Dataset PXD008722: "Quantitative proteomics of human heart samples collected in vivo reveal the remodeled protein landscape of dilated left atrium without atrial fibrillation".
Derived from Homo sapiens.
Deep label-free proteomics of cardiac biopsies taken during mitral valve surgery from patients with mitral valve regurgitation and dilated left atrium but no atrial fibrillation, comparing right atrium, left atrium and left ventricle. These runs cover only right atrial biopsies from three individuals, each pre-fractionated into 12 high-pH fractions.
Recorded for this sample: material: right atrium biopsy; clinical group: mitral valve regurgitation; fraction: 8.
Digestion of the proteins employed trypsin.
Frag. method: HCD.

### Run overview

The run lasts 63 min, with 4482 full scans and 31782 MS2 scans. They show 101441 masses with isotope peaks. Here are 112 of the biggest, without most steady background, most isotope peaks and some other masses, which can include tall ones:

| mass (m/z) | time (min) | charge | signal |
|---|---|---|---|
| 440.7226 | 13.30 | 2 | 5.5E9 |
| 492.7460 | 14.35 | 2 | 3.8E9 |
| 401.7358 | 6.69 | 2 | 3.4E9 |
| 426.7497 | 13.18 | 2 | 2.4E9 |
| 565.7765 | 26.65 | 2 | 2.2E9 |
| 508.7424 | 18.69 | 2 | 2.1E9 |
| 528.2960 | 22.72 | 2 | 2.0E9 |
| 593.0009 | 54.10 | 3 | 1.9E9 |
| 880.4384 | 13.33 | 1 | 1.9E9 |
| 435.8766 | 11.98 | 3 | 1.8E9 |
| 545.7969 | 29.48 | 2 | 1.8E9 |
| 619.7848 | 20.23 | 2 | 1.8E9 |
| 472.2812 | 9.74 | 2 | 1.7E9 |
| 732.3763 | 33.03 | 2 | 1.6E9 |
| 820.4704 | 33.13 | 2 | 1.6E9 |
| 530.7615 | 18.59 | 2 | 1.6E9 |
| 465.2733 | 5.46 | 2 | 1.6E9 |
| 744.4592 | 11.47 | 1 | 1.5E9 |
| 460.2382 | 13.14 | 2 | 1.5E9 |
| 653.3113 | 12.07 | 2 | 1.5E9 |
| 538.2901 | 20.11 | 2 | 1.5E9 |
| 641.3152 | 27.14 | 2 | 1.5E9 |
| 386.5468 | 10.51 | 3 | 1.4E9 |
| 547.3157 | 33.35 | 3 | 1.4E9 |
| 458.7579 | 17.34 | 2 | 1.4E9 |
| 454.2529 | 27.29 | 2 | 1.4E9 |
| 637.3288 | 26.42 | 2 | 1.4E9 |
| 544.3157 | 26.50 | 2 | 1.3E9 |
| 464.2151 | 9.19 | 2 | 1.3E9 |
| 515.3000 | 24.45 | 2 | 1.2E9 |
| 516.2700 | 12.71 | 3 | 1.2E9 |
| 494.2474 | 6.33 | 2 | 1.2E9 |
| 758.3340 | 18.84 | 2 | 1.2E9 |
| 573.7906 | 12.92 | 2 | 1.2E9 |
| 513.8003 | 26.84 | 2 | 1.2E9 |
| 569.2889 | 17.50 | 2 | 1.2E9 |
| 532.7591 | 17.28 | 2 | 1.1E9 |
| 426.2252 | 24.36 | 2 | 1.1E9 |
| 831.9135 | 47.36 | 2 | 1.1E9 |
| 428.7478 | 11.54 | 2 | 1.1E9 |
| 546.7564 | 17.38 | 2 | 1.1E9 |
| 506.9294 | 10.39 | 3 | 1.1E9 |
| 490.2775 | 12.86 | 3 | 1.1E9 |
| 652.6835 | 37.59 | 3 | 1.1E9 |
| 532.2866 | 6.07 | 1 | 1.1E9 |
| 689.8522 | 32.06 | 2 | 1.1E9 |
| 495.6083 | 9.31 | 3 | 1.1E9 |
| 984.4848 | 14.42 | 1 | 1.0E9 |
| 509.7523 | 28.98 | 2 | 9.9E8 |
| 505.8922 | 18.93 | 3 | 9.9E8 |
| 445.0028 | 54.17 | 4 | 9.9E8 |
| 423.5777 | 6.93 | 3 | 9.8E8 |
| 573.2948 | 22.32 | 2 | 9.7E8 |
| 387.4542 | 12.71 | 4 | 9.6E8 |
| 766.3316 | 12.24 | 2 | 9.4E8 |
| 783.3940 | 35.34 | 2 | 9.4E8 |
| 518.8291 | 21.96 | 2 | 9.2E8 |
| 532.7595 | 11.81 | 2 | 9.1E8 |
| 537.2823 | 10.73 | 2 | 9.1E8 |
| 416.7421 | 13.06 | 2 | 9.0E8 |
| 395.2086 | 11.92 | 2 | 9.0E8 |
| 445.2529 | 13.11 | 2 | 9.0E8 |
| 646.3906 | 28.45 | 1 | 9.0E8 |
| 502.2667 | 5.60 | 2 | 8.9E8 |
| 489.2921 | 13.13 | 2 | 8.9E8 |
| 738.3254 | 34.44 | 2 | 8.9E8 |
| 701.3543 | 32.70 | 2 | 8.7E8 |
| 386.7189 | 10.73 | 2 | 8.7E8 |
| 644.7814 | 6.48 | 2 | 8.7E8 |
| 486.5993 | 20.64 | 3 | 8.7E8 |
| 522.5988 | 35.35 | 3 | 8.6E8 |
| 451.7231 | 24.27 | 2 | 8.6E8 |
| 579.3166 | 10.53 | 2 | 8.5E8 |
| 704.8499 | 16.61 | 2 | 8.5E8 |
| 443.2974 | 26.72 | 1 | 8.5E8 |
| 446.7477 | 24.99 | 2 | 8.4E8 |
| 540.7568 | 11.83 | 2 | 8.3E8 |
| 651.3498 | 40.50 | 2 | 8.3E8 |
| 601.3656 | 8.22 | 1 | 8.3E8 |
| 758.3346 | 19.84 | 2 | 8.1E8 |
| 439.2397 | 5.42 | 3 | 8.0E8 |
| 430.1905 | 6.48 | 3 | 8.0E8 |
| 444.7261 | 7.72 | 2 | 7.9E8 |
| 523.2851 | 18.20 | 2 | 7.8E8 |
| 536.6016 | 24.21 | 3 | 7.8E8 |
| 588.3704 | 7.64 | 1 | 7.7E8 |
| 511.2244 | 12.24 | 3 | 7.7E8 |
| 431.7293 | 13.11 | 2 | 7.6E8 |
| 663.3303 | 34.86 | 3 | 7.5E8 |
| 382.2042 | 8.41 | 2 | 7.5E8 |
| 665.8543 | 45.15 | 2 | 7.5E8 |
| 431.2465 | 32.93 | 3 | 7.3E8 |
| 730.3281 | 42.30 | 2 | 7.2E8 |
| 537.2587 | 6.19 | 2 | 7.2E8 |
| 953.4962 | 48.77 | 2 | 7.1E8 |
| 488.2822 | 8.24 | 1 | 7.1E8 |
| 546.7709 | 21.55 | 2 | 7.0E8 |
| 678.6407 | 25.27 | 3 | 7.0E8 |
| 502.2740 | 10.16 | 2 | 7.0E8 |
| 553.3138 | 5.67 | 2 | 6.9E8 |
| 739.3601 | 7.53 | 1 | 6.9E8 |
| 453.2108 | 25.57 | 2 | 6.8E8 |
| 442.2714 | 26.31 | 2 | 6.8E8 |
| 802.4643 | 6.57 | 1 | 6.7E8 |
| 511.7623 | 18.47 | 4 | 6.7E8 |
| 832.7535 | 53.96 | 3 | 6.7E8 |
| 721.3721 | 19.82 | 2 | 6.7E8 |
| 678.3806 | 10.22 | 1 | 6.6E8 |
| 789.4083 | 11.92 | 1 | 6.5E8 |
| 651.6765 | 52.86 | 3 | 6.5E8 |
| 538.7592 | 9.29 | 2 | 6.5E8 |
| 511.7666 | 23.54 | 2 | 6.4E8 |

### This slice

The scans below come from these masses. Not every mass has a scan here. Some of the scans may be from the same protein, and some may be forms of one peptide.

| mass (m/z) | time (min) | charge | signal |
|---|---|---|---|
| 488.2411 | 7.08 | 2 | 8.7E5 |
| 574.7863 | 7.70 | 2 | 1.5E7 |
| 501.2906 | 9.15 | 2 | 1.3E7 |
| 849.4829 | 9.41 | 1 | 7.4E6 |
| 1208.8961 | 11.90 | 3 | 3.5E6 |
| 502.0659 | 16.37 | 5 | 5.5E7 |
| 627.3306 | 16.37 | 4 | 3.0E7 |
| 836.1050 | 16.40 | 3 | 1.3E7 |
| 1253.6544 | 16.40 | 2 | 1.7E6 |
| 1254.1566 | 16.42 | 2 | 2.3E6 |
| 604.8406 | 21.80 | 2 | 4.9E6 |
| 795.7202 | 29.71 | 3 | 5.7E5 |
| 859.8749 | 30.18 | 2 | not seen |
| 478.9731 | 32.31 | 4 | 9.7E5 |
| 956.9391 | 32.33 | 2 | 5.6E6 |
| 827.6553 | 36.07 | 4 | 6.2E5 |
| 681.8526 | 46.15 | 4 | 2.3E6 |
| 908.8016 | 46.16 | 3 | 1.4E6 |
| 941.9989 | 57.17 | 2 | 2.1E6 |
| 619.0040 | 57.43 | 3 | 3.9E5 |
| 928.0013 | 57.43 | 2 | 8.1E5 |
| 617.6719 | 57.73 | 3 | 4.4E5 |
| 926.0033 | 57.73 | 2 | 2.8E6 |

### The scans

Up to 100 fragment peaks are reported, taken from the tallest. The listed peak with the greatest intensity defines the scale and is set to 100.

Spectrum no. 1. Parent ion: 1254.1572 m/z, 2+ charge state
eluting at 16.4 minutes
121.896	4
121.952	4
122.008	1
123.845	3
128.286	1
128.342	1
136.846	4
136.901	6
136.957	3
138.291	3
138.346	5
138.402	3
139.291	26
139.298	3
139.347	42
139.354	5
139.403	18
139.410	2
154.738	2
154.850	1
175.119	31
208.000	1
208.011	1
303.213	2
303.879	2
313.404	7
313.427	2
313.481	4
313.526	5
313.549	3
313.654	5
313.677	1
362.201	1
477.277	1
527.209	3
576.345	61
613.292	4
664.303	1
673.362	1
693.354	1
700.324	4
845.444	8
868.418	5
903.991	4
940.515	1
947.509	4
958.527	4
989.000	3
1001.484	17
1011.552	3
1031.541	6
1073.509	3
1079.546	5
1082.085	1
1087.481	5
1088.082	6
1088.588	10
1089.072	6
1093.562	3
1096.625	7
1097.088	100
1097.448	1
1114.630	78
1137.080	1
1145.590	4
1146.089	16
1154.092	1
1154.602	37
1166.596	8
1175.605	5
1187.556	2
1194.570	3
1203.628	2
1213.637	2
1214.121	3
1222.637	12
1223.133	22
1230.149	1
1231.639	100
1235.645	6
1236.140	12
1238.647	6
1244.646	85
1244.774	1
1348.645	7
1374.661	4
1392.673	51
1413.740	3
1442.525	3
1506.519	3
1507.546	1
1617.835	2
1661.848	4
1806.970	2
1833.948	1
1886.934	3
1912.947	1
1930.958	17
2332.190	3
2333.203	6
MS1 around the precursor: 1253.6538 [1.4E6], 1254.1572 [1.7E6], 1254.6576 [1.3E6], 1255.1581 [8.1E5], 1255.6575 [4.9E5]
Candidate: TPDGNKSPAPKPSDLRPGDVSSKR as its M+1 isotope - confident, 99%
From: Caldesmon (CALD1, Q05682)
Fragment annotation:
m/z 175.119: y1
m/z 303.213: y2
m/z 477.277: y4
m/z 576.345: y5
m/z 845.444: y8
m/z 1114.630: y10
m/z 1413.740: y13
m/z 1806.970: y17
m/z 903.991: y17(2+)
m/z 947.509: y18(2+)
m/z 1011.552: y19(2+)
m/z 1097.088: y21(2+)
m/z 1154.602: y22(2+)
m/z 613.292: b6
m/z 700.324: b7
m/z 868.418: b9
m/z 1093.562: b11
m/z 1392.673: b14
m/z 1661.848: b16
m/z 1930.958: b19
m/z 2332.190: b23
m/z 1166.596: b23(2+)
m/z 673.362: y6-H2O
m/z 1096.625: y10-H2O
m/z 1088.082: y21-H2O(2+)
m/z 1145.590: y22-H2O(2+)
m/z 1146.089: y22-NH3(2+)
m/z 1374.661: b14-H2O
m/z 1912.947: b19-H2O
m/z 1244.646: p-H2O(2+)
m/z 1088.588: y21-H2O(2+) iso1
m/z 2333.203: b23 iso1

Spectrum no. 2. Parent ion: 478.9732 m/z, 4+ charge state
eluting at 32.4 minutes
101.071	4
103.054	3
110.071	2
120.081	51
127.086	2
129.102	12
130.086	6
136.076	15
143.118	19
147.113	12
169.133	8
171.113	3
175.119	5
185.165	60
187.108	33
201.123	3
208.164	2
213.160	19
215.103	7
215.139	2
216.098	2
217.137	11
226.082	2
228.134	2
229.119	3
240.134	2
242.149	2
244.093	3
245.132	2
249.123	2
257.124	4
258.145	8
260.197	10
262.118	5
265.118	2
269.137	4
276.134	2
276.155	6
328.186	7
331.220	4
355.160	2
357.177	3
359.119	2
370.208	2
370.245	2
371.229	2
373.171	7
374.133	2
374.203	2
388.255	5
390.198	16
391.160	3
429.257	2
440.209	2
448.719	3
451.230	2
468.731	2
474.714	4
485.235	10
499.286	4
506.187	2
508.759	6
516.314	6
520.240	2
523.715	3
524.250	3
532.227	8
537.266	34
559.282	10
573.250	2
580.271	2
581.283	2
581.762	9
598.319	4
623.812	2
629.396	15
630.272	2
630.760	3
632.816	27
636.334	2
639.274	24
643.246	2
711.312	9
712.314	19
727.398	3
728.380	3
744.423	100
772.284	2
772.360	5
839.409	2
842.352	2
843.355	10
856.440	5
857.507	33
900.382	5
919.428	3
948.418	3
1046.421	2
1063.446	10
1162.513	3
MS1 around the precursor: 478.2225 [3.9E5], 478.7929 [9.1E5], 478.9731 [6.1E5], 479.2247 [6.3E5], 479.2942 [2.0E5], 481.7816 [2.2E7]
Candidate: DVYKEHFQDDVFNEK - confident, 99%
From: Nicotinamide phosphoribosyltransferase (NAMPT, P43490)
Fragment annotation:
m/z 147.113: y1
m/z 276.155: y2
m/z 390.198: y3
m/z 537.266: y4
m/z 269.137: y4(2+)
m/z 636.334: y5
m/z 215.103: b2
m/z 772.360: b6
m/z 919.428: b7
m/z 524.250: b8(2+)
m/z 1162.513: b9
m/z 581.762: b9(2+)
m/z 639.274: b10(2+)
m/z 129.102: y1-H2O
m/z 130.086: y1-NH3
m/z 258.145: y2-H2O
m/z 373.171: y3-NH3
m/z 520.240: y4-NH3
m/z 573.250: b9-NH3(2+)
m/z 630.272: b10-H2O(2+)
m/z 630.760: b10-NH3(2+)
m/z 187.108: a2
m/z 474.714: p-NH3(4+)
m/z 359.119: int(QDD)
m/z 391.160: int(FQD)
m/z 506.187: int(FQDD)
m/z 101.071: Q immonium
m/z 110.071: H immonium
m/z 120.081: F immonium
m/z 136.076: Y immonium
Probable second peptide in the scan: VLDLQQIK (2+, m/z 478.79): b2 213.160, y2 260.197, b3 328.186, y3 388.255, y4 516.314, y5 629.396, y6 744.423, y7 857.507

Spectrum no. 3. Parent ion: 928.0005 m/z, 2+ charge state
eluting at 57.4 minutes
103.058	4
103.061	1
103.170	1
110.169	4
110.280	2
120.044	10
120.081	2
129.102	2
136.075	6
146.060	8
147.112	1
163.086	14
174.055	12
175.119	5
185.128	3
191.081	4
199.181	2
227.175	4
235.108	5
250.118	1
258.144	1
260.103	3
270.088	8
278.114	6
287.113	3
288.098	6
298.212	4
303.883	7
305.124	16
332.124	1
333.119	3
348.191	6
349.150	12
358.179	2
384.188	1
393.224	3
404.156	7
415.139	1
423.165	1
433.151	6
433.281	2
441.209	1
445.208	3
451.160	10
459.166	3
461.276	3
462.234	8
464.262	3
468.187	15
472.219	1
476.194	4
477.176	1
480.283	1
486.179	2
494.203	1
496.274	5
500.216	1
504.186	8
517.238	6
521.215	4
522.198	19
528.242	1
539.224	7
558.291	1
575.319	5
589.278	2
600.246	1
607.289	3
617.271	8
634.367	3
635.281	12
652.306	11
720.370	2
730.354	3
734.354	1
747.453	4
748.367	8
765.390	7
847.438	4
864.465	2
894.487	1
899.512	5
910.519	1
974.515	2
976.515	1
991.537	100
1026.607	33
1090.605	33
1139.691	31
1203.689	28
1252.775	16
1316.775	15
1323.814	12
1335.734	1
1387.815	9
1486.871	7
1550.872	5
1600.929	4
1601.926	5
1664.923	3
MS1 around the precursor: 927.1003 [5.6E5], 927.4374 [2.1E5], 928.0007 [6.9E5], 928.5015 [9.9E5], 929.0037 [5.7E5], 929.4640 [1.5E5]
Candidate: W(kyn)NYALLVPM(ox)LGLAAFR - probable, 90%
From: Coiled-coil domain-containing protein 127 (CCDC127, Q96BQ5)
Fragment annotation:
m/z 175.119: y1
m/z 393.224: y3
m/z 464.262: y4
m/z 634.367: y6
m/z 747.453: y7
m/z 894.487: y8
m/z 991.537: y9
m/z 496.274: y9(2+)
m/z 1090.605: y10
m/z 1203.689: y11
m/z 1316.775: y12
m/z 1387.815: y13
m/z 1550.872: y14
m/z 1664.923: y15
m/z 305.124: b2
m/z 468.187: b3
m/z 539.224: b4
m/z 652.306: b5
m/z 765.390: b6
m/z 864.465: b7
m/z 974.515: y9-NH3
m/z 1026.607: y10-CH4SO
m/z 1139.691: y11-CH4SO
m/z 1252.775: y12-CH4SO
m/z 1323.814: y13-CH4SO
m/z 1486.871: y14-CH4SO
m/z 1600.929: y15-CH4SO
m/z 287.113: b2-H2O
m/z 288.098: b2-NH3
m/z 451.160: b3-NH3
m/z 521.215: b4-H2O
m/z 522.198: b4-NH3
m/z 635.281: b5-NH3
m/z 748.367: b6-NH3
m/z 847.438: b7-NH3
m/z 163.086: a1
m/z 185.128: int(AL)
m/z 199.181: int(LL-CO)
m/z 227.175: int(LL)
m/z 235.108: int(YA)
m/z 250.118: int(NY-CO)
m/z 278.114: int(NY)
m/z 298.212: int(ALL)
m/z 348.191: int(YAL)
m/z 349.150: int(NYA)
m/z 358.179: int(PM(ox)L)
m/z 461.276: int(YALL)
m/z 462.234: int(NYAL)
m/z 120.081: F immonium
m/z 136.075: Y immonium
m/z 1601.926: y15-CH4SO iso1

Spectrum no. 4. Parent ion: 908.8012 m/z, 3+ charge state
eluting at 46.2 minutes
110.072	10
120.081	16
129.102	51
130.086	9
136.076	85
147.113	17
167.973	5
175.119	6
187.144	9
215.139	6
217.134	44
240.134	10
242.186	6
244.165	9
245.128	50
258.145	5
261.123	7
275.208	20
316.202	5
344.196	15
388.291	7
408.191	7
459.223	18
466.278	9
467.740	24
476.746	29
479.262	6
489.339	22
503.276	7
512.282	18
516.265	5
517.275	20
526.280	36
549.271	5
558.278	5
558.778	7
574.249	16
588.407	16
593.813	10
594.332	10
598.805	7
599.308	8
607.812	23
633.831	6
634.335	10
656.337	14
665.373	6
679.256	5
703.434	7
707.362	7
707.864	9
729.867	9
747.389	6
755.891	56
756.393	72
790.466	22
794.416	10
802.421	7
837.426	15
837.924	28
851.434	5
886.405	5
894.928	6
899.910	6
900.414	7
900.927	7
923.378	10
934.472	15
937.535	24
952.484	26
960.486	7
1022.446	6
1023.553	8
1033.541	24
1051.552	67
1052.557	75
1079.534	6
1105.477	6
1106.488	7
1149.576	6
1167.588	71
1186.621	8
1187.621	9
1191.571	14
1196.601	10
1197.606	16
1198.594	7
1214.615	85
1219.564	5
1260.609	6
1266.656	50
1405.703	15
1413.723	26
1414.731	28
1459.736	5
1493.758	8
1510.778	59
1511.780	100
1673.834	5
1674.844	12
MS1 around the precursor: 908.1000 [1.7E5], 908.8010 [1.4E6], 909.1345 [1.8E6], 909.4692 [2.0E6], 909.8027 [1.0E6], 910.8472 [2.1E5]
Candidate: SKLHQAEGTVYPFVDDFSDVTIKK - confident, 99%
From: Isoform 6 of Titin (TTN, Q8WZ42-6)
Fragment annotation:
m/z 147.113: y1
m/z 275.208: y2
m/z 388.291: y3
m/z 489.339: y4
m/z 588.407: y5
m/z 703.434: y6
m/z 790.466: y7
m/z 937.535: y8
m/z 1052.557: y9
m/z 1167.588: y10
m/z 1266.656: y11
m/z 633.831: y11(2+)
m/z 1413.723: y12
m/z 707.362: y12(2+)
m/z 1510.778: y13
m/z 755.891: y13(2+)
m/z 1673.834: y14
m/z 837.426: y14(2+)
m/z 1198.594: y21(2+)
m/z 466.278: b4
m/z 594.332: b5
m/z 665.373: b6
m/z 794.416: b7
m/z 851.434: b8
m/z 952.484: b9
m/z 476.746: b9(2+)
m/z 1051.552: b10
m/z 526.280: b10(2+)
m/z 1214.615: b11
m/z 607.812: b11(2+)
m/z 656.337: b12(2+)
m/z 729.867: b13(2+)
m/z 129.102: y1-H2O
m/z 130.086: y1-NH3
m/z 1149.576: y10-H2O
m/z 1493.758: y13-NH3
m/z 934.472: b9-H2O
m/z 467.740: b9-H2O(2+)
m/z 1033.541: b10-H2O
m/z 517.275: b10-H2O(2+)
m/z 1196.601: b11-H2O
m/z 598.805: b11-H2O(2+)
m/z 1023.553: a10
m/z 1186.621: a11
m/z 187.144: int(TI-CO)
m/z 215.139: int(TI)
m/z 217.134: int(PF-CO)
m/z 240.134: int(GTV-H2O)
m/z 242.186: int(KL)
m/z 245.128: int(PF)
m/z 258.145: int(GTV)
m/z 261.123: int(YP)
m/z 344.196: int(PFV)
m/z 408.191: int(YPF)
m/z 459.223: int(PFVD)
m/z 574.249: int(PFVDD)
m/z 110.072: H immonium
m/z 120.081: F immonium
m/z 136.076: Y immonium
m/z 599.308: b11-H2O(2+) iso1
m/z 707.864: y12(2+) iso1
m/z 756.393: y13(2+) iso1
m/z 837.924: y14(2+) iso1
m/z 1187.621: a11 iso1
m/z 1414.731: y12 iso1
m/z 1511.780: y13 iso1

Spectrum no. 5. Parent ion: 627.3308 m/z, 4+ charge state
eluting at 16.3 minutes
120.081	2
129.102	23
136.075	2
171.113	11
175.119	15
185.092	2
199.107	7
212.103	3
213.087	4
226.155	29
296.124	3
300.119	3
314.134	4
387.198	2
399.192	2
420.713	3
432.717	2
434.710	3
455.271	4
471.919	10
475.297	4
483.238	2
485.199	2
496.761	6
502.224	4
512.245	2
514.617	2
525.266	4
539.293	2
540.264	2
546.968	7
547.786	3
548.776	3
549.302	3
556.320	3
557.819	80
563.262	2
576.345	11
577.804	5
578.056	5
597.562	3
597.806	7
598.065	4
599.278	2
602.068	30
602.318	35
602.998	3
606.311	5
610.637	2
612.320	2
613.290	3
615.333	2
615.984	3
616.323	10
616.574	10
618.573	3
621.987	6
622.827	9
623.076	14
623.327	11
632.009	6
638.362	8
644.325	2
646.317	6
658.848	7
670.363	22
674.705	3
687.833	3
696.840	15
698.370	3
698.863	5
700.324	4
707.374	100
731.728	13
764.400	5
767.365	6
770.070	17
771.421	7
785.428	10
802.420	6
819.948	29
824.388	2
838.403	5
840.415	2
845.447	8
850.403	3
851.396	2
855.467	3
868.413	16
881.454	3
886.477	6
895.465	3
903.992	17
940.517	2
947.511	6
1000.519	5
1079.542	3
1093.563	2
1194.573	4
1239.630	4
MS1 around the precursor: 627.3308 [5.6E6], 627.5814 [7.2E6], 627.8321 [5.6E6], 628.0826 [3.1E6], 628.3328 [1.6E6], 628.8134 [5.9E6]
Candidate: TPDGNKSPAPKPSDLRPGDVSSKR - confident, 99%
From: Caldesmon (CALD1, Q05682)
Fragment annotation:
m/z 175.119: y1
m/z 576.345: y5
m/z 845.447: y8
m/z 557.819: y10(2+)
m/z 615.333: y11(2+)
m/z 658.848: y12(2+)
m/z 707.374: y13(2+)
m/z 471.919: y13(3+)
m/z 771.421: y14(2+)
m/z 514.617: y14(3+)
m/z 819.948: y15(2+)
m/z 546.968: y15(3+)
m/z 855.467: y16(2+)
m/z 903.992: y17(2+)
m/z 602.998: y17(3+)
m/z 947.511: y18(2+)
m/z 632.009: y18(3+)
m/z 674.705: y19(3+)
m/z 731.728: y21(3+)
m/z 770.070: y22(3+)
m/z 577.804: y22(4+)
m/z 802.420: y23(3+)
m/z 602.068: y23(4+)
m/z 199.107: b2
m/z 314.134: b3
m/z 485.199: b5
m/z 613.290: b6
m/z 700.324: b7
m/z 399.192: b8(2+)
m/z 868.413: b9
m/z 434.710: b9(2+)
m/z 483.238: b10(2+)
m/z 1093.563: b11
m/z 696.840: b14(2+)
m/z 644.325: b19(3+)
m/z 549.302: y10-NH3(2+)
m/z 698.370: y13-H2O(2+)
m/z 698.863: y13-NH3(2+)
m/z 296.124: b3-H2O
m/z 850.403: b9-H2O
m/z 851.396: b9-NH3
m/z 687.833: b14-H2O(2+)
m/z 171.113: a2
m/z 840.415: a9
m/z 622.827: p-H2O(4+)
m/z 623.076: p-NH3(4+)
m/z 185.092: int(SP)
m/z 213.087: int(PD)
m/z 226.155: int(PK)
m/z 300.119: int(PSD)
m/z 387.198: int(GNKS)
m/z 512.245: int(PDGNK)
m/z 525.266: int(PKPSD)
m/z 599.278: int(PDGNKS)
m/z 578.056: y22(4+) iso1
m/z 602.318: y23(4+) iso1
m/z 623.327: p-NH3(4+) iso1

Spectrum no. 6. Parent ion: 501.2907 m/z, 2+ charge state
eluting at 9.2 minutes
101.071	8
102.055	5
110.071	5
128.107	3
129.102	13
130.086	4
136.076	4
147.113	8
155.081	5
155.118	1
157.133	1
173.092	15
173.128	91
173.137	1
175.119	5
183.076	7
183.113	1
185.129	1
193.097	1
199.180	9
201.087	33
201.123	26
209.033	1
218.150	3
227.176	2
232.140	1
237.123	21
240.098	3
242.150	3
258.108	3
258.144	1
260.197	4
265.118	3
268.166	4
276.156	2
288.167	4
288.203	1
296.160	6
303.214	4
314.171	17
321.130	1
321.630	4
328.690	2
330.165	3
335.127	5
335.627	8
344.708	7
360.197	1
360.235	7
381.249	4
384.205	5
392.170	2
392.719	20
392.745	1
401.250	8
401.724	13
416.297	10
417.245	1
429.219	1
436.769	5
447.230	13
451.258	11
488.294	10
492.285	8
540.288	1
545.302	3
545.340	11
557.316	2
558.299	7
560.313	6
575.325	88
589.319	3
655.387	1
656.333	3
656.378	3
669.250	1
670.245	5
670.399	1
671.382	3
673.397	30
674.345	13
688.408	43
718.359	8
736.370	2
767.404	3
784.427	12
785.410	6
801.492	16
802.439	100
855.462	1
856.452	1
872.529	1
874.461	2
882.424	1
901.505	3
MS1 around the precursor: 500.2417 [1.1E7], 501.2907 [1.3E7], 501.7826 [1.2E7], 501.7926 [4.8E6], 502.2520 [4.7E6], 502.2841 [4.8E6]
Candidate: EALISQGRK - confident, 99%
From: Coiled-coil domain-containing protein 127 (CCDC127, Q96BQ5)
Fragment annotation:
m/z 147.113: y1
m/z 303.214: y2
m/z 360.235: y3
m/z 488.294: y4
m/z 575.325: y5
m/z 288.167: y5(2+)
m/z 688.408: y6
m/z 344.708: y6(2+)
m/z 801.492: y7
m/z 401.250: y7(2+)
m/z 872.529: y8
m/z 436.769: y8(2+)
m/z 201.087: b2
m/z 314.171: b3
m/z 855.462: b8
m/z 129.102: y1-H2O
m/z 130.086: y1-NH3
m/z 557.316: y5-H2O
m/z 558.299: y5-NH3
m/z 670.399: y6-H2O
m/z 671.382: y6-NH3
m/z 183.076: b2-H2O
m/z 296.160: b3-H2O
m/z 102.055: a1
m/z 173.092: a2
m/z 492.285: p-H2O(2+)
m/z 429.219: int(SQGR)
m/z 101.071: Q immonium

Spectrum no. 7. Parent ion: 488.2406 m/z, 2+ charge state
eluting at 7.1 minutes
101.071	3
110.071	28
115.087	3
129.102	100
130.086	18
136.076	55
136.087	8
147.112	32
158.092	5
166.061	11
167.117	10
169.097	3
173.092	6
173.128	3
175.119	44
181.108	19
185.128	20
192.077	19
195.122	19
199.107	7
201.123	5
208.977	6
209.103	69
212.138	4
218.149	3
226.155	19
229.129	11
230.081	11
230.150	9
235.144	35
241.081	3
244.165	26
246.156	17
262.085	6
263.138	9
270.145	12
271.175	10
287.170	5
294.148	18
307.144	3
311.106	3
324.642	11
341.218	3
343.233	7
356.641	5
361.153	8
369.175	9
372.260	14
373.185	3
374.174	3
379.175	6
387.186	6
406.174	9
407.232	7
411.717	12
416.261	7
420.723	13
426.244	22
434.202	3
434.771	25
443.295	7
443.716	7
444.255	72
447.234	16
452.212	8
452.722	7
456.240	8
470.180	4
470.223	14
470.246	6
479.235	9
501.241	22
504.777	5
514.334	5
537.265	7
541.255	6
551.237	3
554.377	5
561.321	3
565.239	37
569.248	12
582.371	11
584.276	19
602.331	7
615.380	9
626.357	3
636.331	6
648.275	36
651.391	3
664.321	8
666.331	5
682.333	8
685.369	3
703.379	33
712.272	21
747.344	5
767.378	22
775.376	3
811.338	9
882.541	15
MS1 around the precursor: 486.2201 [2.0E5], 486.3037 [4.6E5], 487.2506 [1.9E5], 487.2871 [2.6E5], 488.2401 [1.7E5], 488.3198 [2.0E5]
Candidate: AHTC(cam)VLM(ox)K - confident, 99%
From: E3 ubiquitin-protein ligase MYCBP2 (MYCBP2, O75592)
Fragment annotation:
m/z 147.112: y1
m/z 294.148: y2
m/z 407.232: y3
m/z 666.331: y5
m/z 767.378: y6
m/z 452.722: y7(2+)
m/z 209.103: b2
m/z 470.180: b4
m/z 569.248: b5
m/z 682.333: b6
m/z 129.102: y1-H2O
m/z 130.086: y1-NH3
m/z 230.150: y2-CH4SO
m/z 343.233: y3-CH4SO
m/z 602.331: y5-CH4SO
m/z 703.379: y6-CH4SO
m/z 420.723: y7-CH4SO(2+)
m/z 443.716: y7-H2O(2+)
m/z 551.237: b5-H2O
m/z 664.321: b6-H2O
m/z 181.108: a2
m/z 541.255: a5
m/z 456.240: p-CH4SO(2+)
m/z 479.235: p-H2O(2+)
m/z 361.153: int(TC(cam)V)
m/z 110.071: H immonium

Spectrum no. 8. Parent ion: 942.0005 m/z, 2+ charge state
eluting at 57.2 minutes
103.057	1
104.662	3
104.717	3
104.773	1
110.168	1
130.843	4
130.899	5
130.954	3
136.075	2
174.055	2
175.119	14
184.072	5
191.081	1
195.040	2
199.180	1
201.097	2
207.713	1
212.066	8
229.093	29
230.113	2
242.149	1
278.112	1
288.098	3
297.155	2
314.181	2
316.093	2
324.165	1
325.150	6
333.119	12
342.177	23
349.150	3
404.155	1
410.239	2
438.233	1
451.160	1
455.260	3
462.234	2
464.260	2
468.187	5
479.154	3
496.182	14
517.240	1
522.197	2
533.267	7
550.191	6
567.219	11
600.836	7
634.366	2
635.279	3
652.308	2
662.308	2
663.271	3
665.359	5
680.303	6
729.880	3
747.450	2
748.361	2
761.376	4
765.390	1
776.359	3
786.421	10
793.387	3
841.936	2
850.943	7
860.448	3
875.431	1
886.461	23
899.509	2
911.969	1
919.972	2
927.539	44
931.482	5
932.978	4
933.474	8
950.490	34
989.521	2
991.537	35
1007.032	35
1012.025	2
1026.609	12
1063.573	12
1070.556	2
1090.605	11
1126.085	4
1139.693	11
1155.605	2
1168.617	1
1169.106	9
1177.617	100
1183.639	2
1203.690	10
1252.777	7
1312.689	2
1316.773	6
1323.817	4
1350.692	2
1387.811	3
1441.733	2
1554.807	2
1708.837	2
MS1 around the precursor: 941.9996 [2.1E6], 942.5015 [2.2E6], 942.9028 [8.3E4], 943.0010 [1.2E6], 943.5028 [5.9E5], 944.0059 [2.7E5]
Against scan 3, the neutral mass is about 28.00 Da heavier. The peaks in common include that scan's y4, y6, y7, y9, y10, y11, y12 and y13. Shifted by that mass: scan 3's b2 to 333.119, b3 to 496.182, b4 to 567.219, b5 to 680.303, b6 to 793.387.
Candidate: W(diox)NYALLVPM(ox)LGLAAFR - probable, 85%; or something else - unlikely, 15%
From: Coiled-coil domain-containing protein 127 (CCDC127, Q96BQ5)
Fragment annotation:
m/z 175.119: y1
m/z 464.260: y4
m/z 634.366: y6
m/z 747.450: y7
m/z 991.537: y9
m/z 1090.605: y10
m/z 1203.690: y11
m/z 1316.773: y12
m/z 1387.811: y13
m/z 333.119: b2
m/z 496.182: b3
m/z 567.219: b4
m/z 680.303: b5
m/z 793.387: b6
m/z 927.539: y9-CH4SO
m/z 1026.609: y10-CH4SO
m/z 1139.693: y11-CH4SO
m/z 1252.777: y12-CH4SO
m/z 1323.817: y13-CH4SO
m/z 316.093: b2-NH3
m/z 479.154: b3-NH3
m/z 550.191: b4-NH3
m/z 663.271: b5-NH3
m/z 776.359: b6-NH3
m/z 875.431: b7-NH3
m/z 191.081: a1
m/z 468.187: a3
m/z 652.308: a5
m/z 765.390: a6
m/z 933.474: p-NH3(2+)
m/z 242.149: int(GLA)
m/z 349.150: int(NYA)
m/z 462.234: int(NYAL)
m/z 136.075: Y immonium

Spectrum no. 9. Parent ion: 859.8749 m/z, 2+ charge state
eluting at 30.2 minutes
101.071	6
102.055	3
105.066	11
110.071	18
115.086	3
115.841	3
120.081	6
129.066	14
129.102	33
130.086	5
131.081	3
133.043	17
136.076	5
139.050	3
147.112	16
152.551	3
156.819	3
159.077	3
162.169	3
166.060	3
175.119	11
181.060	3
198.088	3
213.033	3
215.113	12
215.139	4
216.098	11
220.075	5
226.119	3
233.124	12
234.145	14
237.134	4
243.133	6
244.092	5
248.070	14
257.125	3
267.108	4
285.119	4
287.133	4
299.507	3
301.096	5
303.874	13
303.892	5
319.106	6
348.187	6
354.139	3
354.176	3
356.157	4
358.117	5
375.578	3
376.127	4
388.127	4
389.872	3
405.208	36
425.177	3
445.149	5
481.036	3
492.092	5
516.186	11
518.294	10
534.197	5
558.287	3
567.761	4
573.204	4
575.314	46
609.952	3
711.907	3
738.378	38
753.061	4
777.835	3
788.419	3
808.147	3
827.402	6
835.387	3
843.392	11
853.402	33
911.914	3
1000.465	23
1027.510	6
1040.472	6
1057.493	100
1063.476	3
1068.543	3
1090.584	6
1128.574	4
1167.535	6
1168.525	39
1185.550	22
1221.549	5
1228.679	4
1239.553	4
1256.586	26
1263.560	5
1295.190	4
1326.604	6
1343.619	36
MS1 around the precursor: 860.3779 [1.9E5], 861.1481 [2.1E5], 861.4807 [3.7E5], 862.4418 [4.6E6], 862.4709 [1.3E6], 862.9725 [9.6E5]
Candidate: GASC(cam)SAQGFDYGLGNSK - confident, 99%
From: E3 ubiquitin-protein ligase MYCBP2 (MYCBP2, O75592)
Fragment annotation:
m/z 147.112: y1
m/z 234.145: y2
m/z 348.187: y3
m/z 405.208: y4
m/z 518.294: y5
m/z 575.314: y6
m/z 738.378: y7
m/z 853.402: y8
m/z 1000.465: y9
m/z 1057.493: y10
m/z 1185.550: y11
m/z 1256.586: y12
m/z 1343.619: y13
m/z 129.066: b2
m/z 216.098: b3
m/z 376.127: b4
m/z 534.197: b6
m/z 129.102: y1-H2O
m/z 130.086: y1-NH3
m/z 558.287: y6-NH3
m/z 835.387: y8-H2O
m/z 1040.472: y10-NH3
m/z 1167.535: y11-H2O
m/z 1168.525: y11-NH3
m/z 1239.553: y12-NH3
m/z 1326.604: y13-NH3
m/z 198.088: b3-H2O
m/z 358.117: b4-H2O
m/z 445.149: b5-H2O
m/z 516.186: b6-H2O
m/z 101.071: a2
m/z 131.081: int(AS-CO)
m/z 159.077: int(AS)
m/z 220.075: int(SC(cam)-CO)
m/z 248.070: int(SC(cam))
m/z 257.125: int(AQG)
m/z 287.133: int(SAQ)
m/z 301.096: int(ASC(cam)-H2O)
m/z 319.106: int(ASC(cam))
m/z 120.081: F immonium
m/z 133.043: C(cam) immonium
m/z 136.076: Y immonium

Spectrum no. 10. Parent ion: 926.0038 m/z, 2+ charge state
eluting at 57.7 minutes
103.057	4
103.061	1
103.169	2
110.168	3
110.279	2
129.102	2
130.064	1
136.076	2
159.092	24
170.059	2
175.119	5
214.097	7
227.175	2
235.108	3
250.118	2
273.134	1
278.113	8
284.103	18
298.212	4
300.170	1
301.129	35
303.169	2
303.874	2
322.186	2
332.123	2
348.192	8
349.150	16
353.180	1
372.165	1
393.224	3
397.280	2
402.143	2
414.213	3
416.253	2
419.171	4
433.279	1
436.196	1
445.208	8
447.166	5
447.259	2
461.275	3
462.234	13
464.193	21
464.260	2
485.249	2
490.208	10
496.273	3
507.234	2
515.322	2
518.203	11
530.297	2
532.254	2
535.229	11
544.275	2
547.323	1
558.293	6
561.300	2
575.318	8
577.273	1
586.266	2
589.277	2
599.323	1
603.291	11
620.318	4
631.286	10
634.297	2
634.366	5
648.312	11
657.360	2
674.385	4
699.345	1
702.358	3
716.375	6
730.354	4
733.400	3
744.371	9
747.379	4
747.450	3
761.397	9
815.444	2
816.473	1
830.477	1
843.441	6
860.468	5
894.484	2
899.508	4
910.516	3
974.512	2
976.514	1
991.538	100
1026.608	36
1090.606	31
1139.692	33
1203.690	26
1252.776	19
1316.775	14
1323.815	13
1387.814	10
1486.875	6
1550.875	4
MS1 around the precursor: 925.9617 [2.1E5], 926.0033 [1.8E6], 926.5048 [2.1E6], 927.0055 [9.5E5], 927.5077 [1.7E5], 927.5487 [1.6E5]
Compared with scan 3, the neutral mass is about 3.99 Da lighter. Recurring here: scan 3's y8, y9, y9(2+), y10, y11, y12, y13 and y14. Moved by the same mass: scan 3's b2 to 301.129, b3 to 464.193, b4 to 535.229, b5 to 648.312, b6 to 761.397.
Candidate: WNYALLVPM(ox)LGLAAFR - confident, 99%
From: Coiled-coil domain-containing protein 127 (CCDC127, Q96BQ5)
Fragment annotation:
m/z 175.119: y1
m/z 322.186: y2
m/z 393.224: y3
m/z 464.260: y4
m/z 634.366: y6
m/z 747.450: y7
m/z 894.484: y8
m/z 991.538: y9
m/z 496.273: y9(2+)
m/z 1090.606: y10
m/z 1203.690: y11
m/z 1316.775: y12
m/z 1387.814: y13
m/z 1550.875: y14
m/z 301.129: b2
m/z 464.193: b3
m/z 535.229: b4
m/z 648.312: b5
m/z 761.397: b6
m/z 860.468: b7
m/z 974.512: y9-NH3
m/z 1026.608: y10-CH4SO
m/z 1139.692: y11-CH4SO
m/z 1252.776: y12-CH4SO
m/z 1323.815: y13-CH4SO
m/z 1486.875: y14-CH4SO
m/z 284.103: b2-NH3
m/z 447.166: b3-NH3
m/z 518.203: b4-NH3
m/z 631.286: b5-NH3
m/z 744.371: b6-NH3
m/z 843.441: b7-NH3
m/z 273.134: a2
m/z 436.196: a3
m/z 507.234: a4
m/z 620.318: a5
m/z 733.400: a6
m/z 227.175: int(LL)
m/z 235.108: int(YA)
m/z 250.118: int(NY-CO)
m/z 278.113: int(NY)
m/z 298.212: int(ALL)
m/z 348.192: int(YAL)
m/z 349.150: int(NYA)
m/z 397.280: int(ALLV)
m/z 461.275: int(YALL)
m/z 462.234: int(NYAL)
m/z 599.323: int(PM(ox)LGLA)
m/z 136.076: Y immonium
m/z 159.092: W immonium

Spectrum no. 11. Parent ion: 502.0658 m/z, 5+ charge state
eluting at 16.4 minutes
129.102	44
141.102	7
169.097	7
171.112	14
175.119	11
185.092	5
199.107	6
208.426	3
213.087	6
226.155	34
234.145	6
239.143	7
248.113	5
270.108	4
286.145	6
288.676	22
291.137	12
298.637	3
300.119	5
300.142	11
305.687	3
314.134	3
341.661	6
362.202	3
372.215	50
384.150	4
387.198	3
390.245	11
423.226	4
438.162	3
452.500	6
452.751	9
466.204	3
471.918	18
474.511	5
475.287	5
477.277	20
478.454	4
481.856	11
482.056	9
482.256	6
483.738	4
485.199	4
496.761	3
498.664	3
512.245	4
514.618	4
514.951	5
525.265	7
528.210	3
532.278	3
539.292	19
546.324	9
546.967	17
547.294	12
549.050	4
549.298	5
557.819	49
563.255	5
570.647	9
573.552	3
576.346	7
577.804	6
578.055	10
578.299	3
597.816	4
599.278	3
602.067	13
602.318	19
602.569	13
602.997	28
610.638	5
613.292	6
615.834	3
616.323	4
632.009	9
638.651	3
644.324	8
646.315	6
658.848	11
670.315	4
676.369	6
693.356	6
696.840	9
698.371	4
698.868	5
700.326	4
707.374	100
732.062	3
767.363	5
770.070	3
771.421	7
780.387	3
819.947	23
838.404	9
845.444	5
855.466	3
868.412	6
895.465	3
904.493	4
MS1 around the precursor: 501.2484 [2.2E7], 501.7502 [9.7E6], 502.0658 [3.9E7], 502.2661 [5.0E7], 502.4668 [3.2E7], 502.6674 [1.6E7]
Same neutral mass as scan 5, in a different charge state and at about the same time. The peaks in common include scan 5's y14(2+), y14(3+), y15(2+), y15(3+), y16(2+), y17(3+), y18(3+) and y22(3+).
Candidate: TPDGNKSPAPKPSDLRPGDVSSKR - confident, 99%
From: Caldesmon (CALD1, Q05682)
Fragment annotation:
m/z 175.119: y1
m/z 390.245: y3
m/z 477.277: y4
m/z 239.143: y4(2+)
m/z 576.346: y5
m/z 288.676: y5(2+)
m/z 845.444: y8
m/z 423.226: y8(2+)
m/z 557.819: y10(2+)
m/z 372.215: y10(3+)
m/z 658.848: y12(2+)
m/z 707.374: y13(2+)
m/z 471.918: y13(3+)
m/z 771.421: y14(2+)
m/z 514.618: y14(3+)
m/z 819.947: y15(2+)
m/z 546.967: y15(3+)
m/z 855.466: y16(2+)
m/z 570.647: y16(3+)
m/z 602.997: y17(3+)
m/z 632.009: y18(3+)
m/z 770.070: y22(3+)
m/z 481.856: y23(5+)
m/z 199.107: b2
m/z 314.134: b3
m/z 485.199: b5
m/z 613.292: b6
m/z 700.326: b7
m/z 868.412: b9
m/z 696.840: b14(2+)
m/z 644.324: b19(3+)
m/z 698.371: y13-H2O(2+)
m/z 698.868: y13-NH3(2+)
m/z 298.637: b6-NH3(2+)
m/z 341.661: b7-H2O(2+)
m/z 171.112: a2
m/z 498.664: p-NH3(5+)
m/z 141.102: int(PA-CO)
m/z 169.097: int(PA)
m/z 185.092: int(SP)
m/z 213.087: int(PD)
m/z 226.155: int(PK)
m/z 270.108: int(PDG)
m/z 300.119: int(PSD)
m/z 384.150: int(PDGN)
m/z 387.198: int(GNKS)
m/z 512.245: int(PDGNK)
m/z 525.265: int(PKPSD)
m/z 599.278: int(PDGNKS)
m/z 482.056: y23(5+) iso1
m/z 482.256: y23(5+) iso2
m/z 514.951: y14(3+) iso1

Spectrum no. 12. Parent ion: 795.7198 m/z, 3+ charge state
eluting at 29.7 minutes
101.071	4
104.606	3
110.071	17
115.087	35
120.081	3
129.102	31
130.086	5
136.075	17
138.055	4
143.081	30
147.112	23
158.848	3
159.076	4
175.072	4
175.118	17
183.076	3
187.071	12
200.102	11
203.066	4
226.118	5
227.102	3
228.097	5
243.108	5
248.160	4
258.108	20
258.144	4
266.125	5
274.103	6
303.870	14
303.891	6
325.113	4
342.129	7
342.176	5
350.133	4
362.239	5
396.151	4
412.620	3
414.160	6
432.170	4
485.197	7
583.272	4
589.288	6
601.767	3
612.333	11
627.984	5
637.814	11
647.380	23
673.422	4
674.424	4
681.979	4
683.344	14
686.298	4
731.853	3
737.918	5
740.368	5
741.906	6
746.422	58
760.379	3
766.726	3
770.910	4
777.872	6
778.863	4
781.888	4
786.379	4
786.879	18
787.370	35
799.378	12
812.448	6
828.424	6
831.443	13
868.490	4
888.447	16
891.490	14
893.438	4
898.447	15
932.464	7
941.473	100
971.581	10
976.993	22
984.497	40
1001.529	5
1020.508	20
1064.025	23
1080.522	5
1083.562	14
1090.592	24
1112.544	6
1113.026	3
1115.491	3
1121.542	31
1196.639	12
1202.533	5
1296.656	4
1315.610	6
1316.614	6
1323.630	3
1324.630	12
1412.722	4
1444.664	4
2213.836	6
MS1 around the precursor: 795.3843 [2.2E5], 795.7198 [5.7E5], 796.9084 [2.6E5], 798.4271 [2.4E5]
Candidate: AADSSAPEDSEKLVGDTVSYSKK as its M+1 isotope - confident, 99%
From: Sodium-dependent phosphate transporter 2 (SLC20A2, Q08357)
Fragment annotation:
m/z 147.112: y1
m/z 362.239: y3
m/z 612.333: y5
m/z 812.448: y7
m/z 984.497: y9
m/z 1083.562: y10
m/z 1196.639: y11
m/z 770.910: y14(2+)
m/z 828.424: y15(2+)
m/z 941.473: y17(2+)
m/z 976.993: y18(2+)
m/z 1020.508: y19(2+)
m/z 1064.025: y20(2+)
m/z 1121.542: y21(2+)
m/z 143.081: b2
m/z 258.108: b3
m/z 432.170: b5
m/z 129.102: y1-H2O
m/z 130.086: y1-NH3
m/z 932.464: y17-H2O(2+)
m/z 1113.026: y21-NH3(2+)
m/z 414.160: b5-H2O
m/z 485.197: b6-H2O
m/z 115.087: a2
m/z 159.076: int(SA)
m/z 175.072: int(SS)
m/z 187.071: int(AD)
m/z 203.066: int(DS)
m/z 227.102: int(PE)
m/z 258.144: int(EK)
m/z 274.103: int(ADS)
m/z 342.129: int(PED)
m/z 686.298: int(PEDSEK)
m/z 136.075: Y immonium

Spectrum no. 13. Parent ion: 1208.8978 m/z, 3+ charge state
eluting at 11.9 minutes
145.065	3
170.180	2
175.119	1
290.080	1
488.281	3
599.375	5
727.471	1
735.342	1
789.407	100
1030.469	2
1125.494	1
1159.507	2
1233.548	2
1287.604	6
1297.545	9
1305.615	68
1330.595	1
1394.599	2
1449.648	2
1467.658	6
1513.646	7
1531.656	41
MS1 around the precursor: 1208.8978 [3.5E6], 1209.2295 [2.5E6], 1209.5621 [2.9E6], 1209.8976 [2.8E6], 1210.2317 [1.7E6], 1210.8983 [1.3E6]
Candidate: unknown

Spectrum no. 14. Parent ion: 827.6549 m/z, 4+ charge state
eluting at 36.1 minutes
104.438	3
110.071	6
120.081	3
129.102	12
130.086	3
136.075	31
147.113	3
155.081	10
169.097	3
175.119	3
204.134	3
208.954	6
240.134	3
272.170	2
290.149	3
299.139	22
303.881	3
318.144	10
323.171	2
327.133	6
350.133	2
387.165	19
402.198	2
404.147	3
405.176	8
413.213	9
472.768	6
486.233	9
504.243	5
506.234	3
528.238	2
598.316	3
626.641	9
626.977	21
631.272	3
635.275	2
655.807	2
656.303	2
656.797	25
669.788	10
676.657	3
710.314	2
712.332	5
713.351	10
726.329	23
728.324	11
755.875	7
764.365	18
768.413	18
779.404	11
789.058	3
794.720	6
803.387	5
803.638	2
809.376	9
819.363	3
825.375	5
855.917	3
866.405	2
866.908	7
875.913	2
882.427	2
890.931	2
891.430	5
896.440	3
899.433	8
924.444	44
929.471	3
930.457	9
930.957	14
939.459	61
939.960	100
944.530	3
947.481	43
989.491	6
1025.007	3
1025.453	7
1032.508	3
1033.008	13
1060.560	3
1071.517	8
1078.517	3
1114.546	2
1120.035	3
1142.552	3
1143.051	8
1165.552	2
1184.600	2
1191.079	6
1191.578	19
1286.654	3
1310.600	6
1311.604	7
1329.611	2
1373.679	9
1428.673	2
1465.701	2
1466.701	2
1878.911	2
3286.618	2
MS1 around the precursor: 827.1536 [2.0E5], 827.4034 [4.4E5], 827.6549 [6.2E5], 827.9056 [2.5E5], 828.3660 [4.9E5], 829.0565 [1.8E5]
Candidate: YYGTKDPVPGYSVPAAEHSTITAWGKDHEK as its M+3 isotope - confident, 99%
From: Nicotinamide phosphoribosyltransferase (NAMPT, P43490)
Fragment annotation:
m/z 147.113: y1
m/z 413.213: y3
m/z 528.238: y4
m/z 713.351: y6
m/z 899.433: y7
m/z 1071.517: y9
m/z 1184.600: y10
m/z 890.931: y16(2+)
m/z 939.459: y17(2+)
m/z 626.641: y17(3+)
m/z 1032.508: y19(2+)
m/z 1142.552: y21(2+)
m/z 1191.079: y22(2+)
m/z 327.133: b2
m/z 728.324: b6
m/z 825.375: b7
m/z 924.444: b8
m/z 1078.517: b10
m/z 129.102: y1-H2O
m/z 130.086: y1-NH3
m/z 930.457: y17-H2O(2+)
m/z 710.314: b6-H2O
m/z 1310.600: b12-H2O
m/z 655.807: b12-H2O(2+)
m/z 656.303: b12-NH3(2+)
m/z 299.139: a2
m/z 240.134: int(PAA)
m/z 318.144: int(PGY)
m/z 402.198: int(GTKD)
m/z 405.176: int(PGYS)
m/z 504.243: int(PGYSV)
m/z 506.234: int(PAAEH)
m/z 110.071: H immonium
m/z 136.075: Y immonium
m/z 626.977: y17(3+) iso1
m/z 891.430: y16(2+) iso1
m/z 930.957: y17-H2O(2+) iso1
m/z 939.960: y17(2+) iso1
m/z 1033.008: y19(2+) iso1
m/z 1143.051: y21(2+) iso1
m/z 1191.578: y22(2+) iso1
m/z 1311.604: b12-H2O iso1

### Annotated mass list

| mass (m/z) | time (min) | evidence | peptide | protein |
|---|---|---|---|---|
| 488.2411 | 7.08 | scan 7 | AHTC(cam)VLM(ox)K | MYCBP2 |
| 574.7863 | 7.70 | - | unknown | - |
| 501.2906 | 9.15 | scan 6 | EALISQGRK | CCDC127 |
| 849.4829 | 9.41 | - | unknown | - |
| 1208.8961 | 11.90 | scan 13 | unknown | - |
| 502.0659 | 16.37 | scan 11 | TPDGNKSPAPKPSDLRPGDVSSKR | CALD1 |
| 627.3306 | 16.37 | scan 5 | TPDGNKSPAPKPSDLRPGDVSSKR | CALD1 |
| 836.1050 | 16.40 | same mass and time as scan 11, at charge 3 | TPDGNKSPAPKPSDLRPGDVSSKR | CALD1 |
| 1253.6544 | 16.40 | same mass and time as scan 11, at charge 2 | TPDGNKSPAPKPSDLRPGDVSSKR | CALD1 |
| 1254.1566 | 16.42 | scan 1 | TPDGNKSPAPKPSDLRPGDVSSKR as its M+1 isotope | CALD1 |
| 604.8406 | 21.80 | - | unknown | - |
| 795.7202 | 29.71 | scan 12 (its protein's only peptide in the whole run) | AADSSAPEDSEKLVGDTVSYSKK as its M+1 isotope | SLC20A2 (rests on one peptide) |
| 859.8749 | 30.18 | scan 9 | GASC(cam)SAQGFDYGLGNSK | MYCBP2 |
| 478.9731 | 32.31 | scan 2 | DVYKEHFQDDVFNEK | NAMPT |
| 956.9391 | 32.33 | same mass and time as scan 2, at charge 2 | DVYKEHFQDDVFNEK | NAMPT |
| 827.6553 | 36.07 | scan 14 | YYGTKDPVPGYSVPAAEHSTITAWGKDHEK as its M+3 isotope | NAMPT |
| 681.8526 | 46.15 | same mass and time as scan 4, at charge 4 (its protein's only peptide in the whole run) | SKLHQAEGTVYPFVDDFSDVTIKK | TTN (rests on one peptide) |
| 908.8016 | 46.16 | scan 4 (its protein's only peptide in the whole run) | SKLHQAEGTVYPFVDDFSDVTIKK | TTN (rests on one peptide) |
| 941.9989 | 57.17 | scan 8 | W(diox)NYALLVPM(ox)LGLAAFR | CCDC127 |
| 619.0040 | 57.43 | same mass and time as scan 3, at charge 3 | W(kyn)NYALLVPM(ox)LGLAAFR | CCDC127 |
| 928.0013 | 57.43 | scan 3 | W(kyn)NYALLVPM(ox)LGLAAFR | CCDC127 |
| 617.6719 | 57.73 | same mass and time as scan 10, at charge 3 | WNYALLVPM(ox)LGLAAFR | CCDC127 |
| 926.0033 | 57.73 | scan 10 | WNYALLVPM(ox)LGLAAFR | CCDC127 |

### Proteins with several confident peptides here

- Scans 2 and 14: 2 peptides of Nicotinamide phosphoribosyltransferase (NAMPT, P43490). These scans cover residues 85-99 and 230-259 of its 491 residues.
- Scans 3, 6, 8 and 10: 2 peptides of Coiled-coil domain-containing protein 127 (CCDC127, Q96BQ5). These scans cover residues 26-41 and 104-112 of its 260 residues.
- Scans 7 and 9: 2 peptides of E3 ubiquitin-protein ligase MYCBP2 (MYCBP2, O75592). These scans cover residues 691-698 and 2697-2713 of its 4678 residues.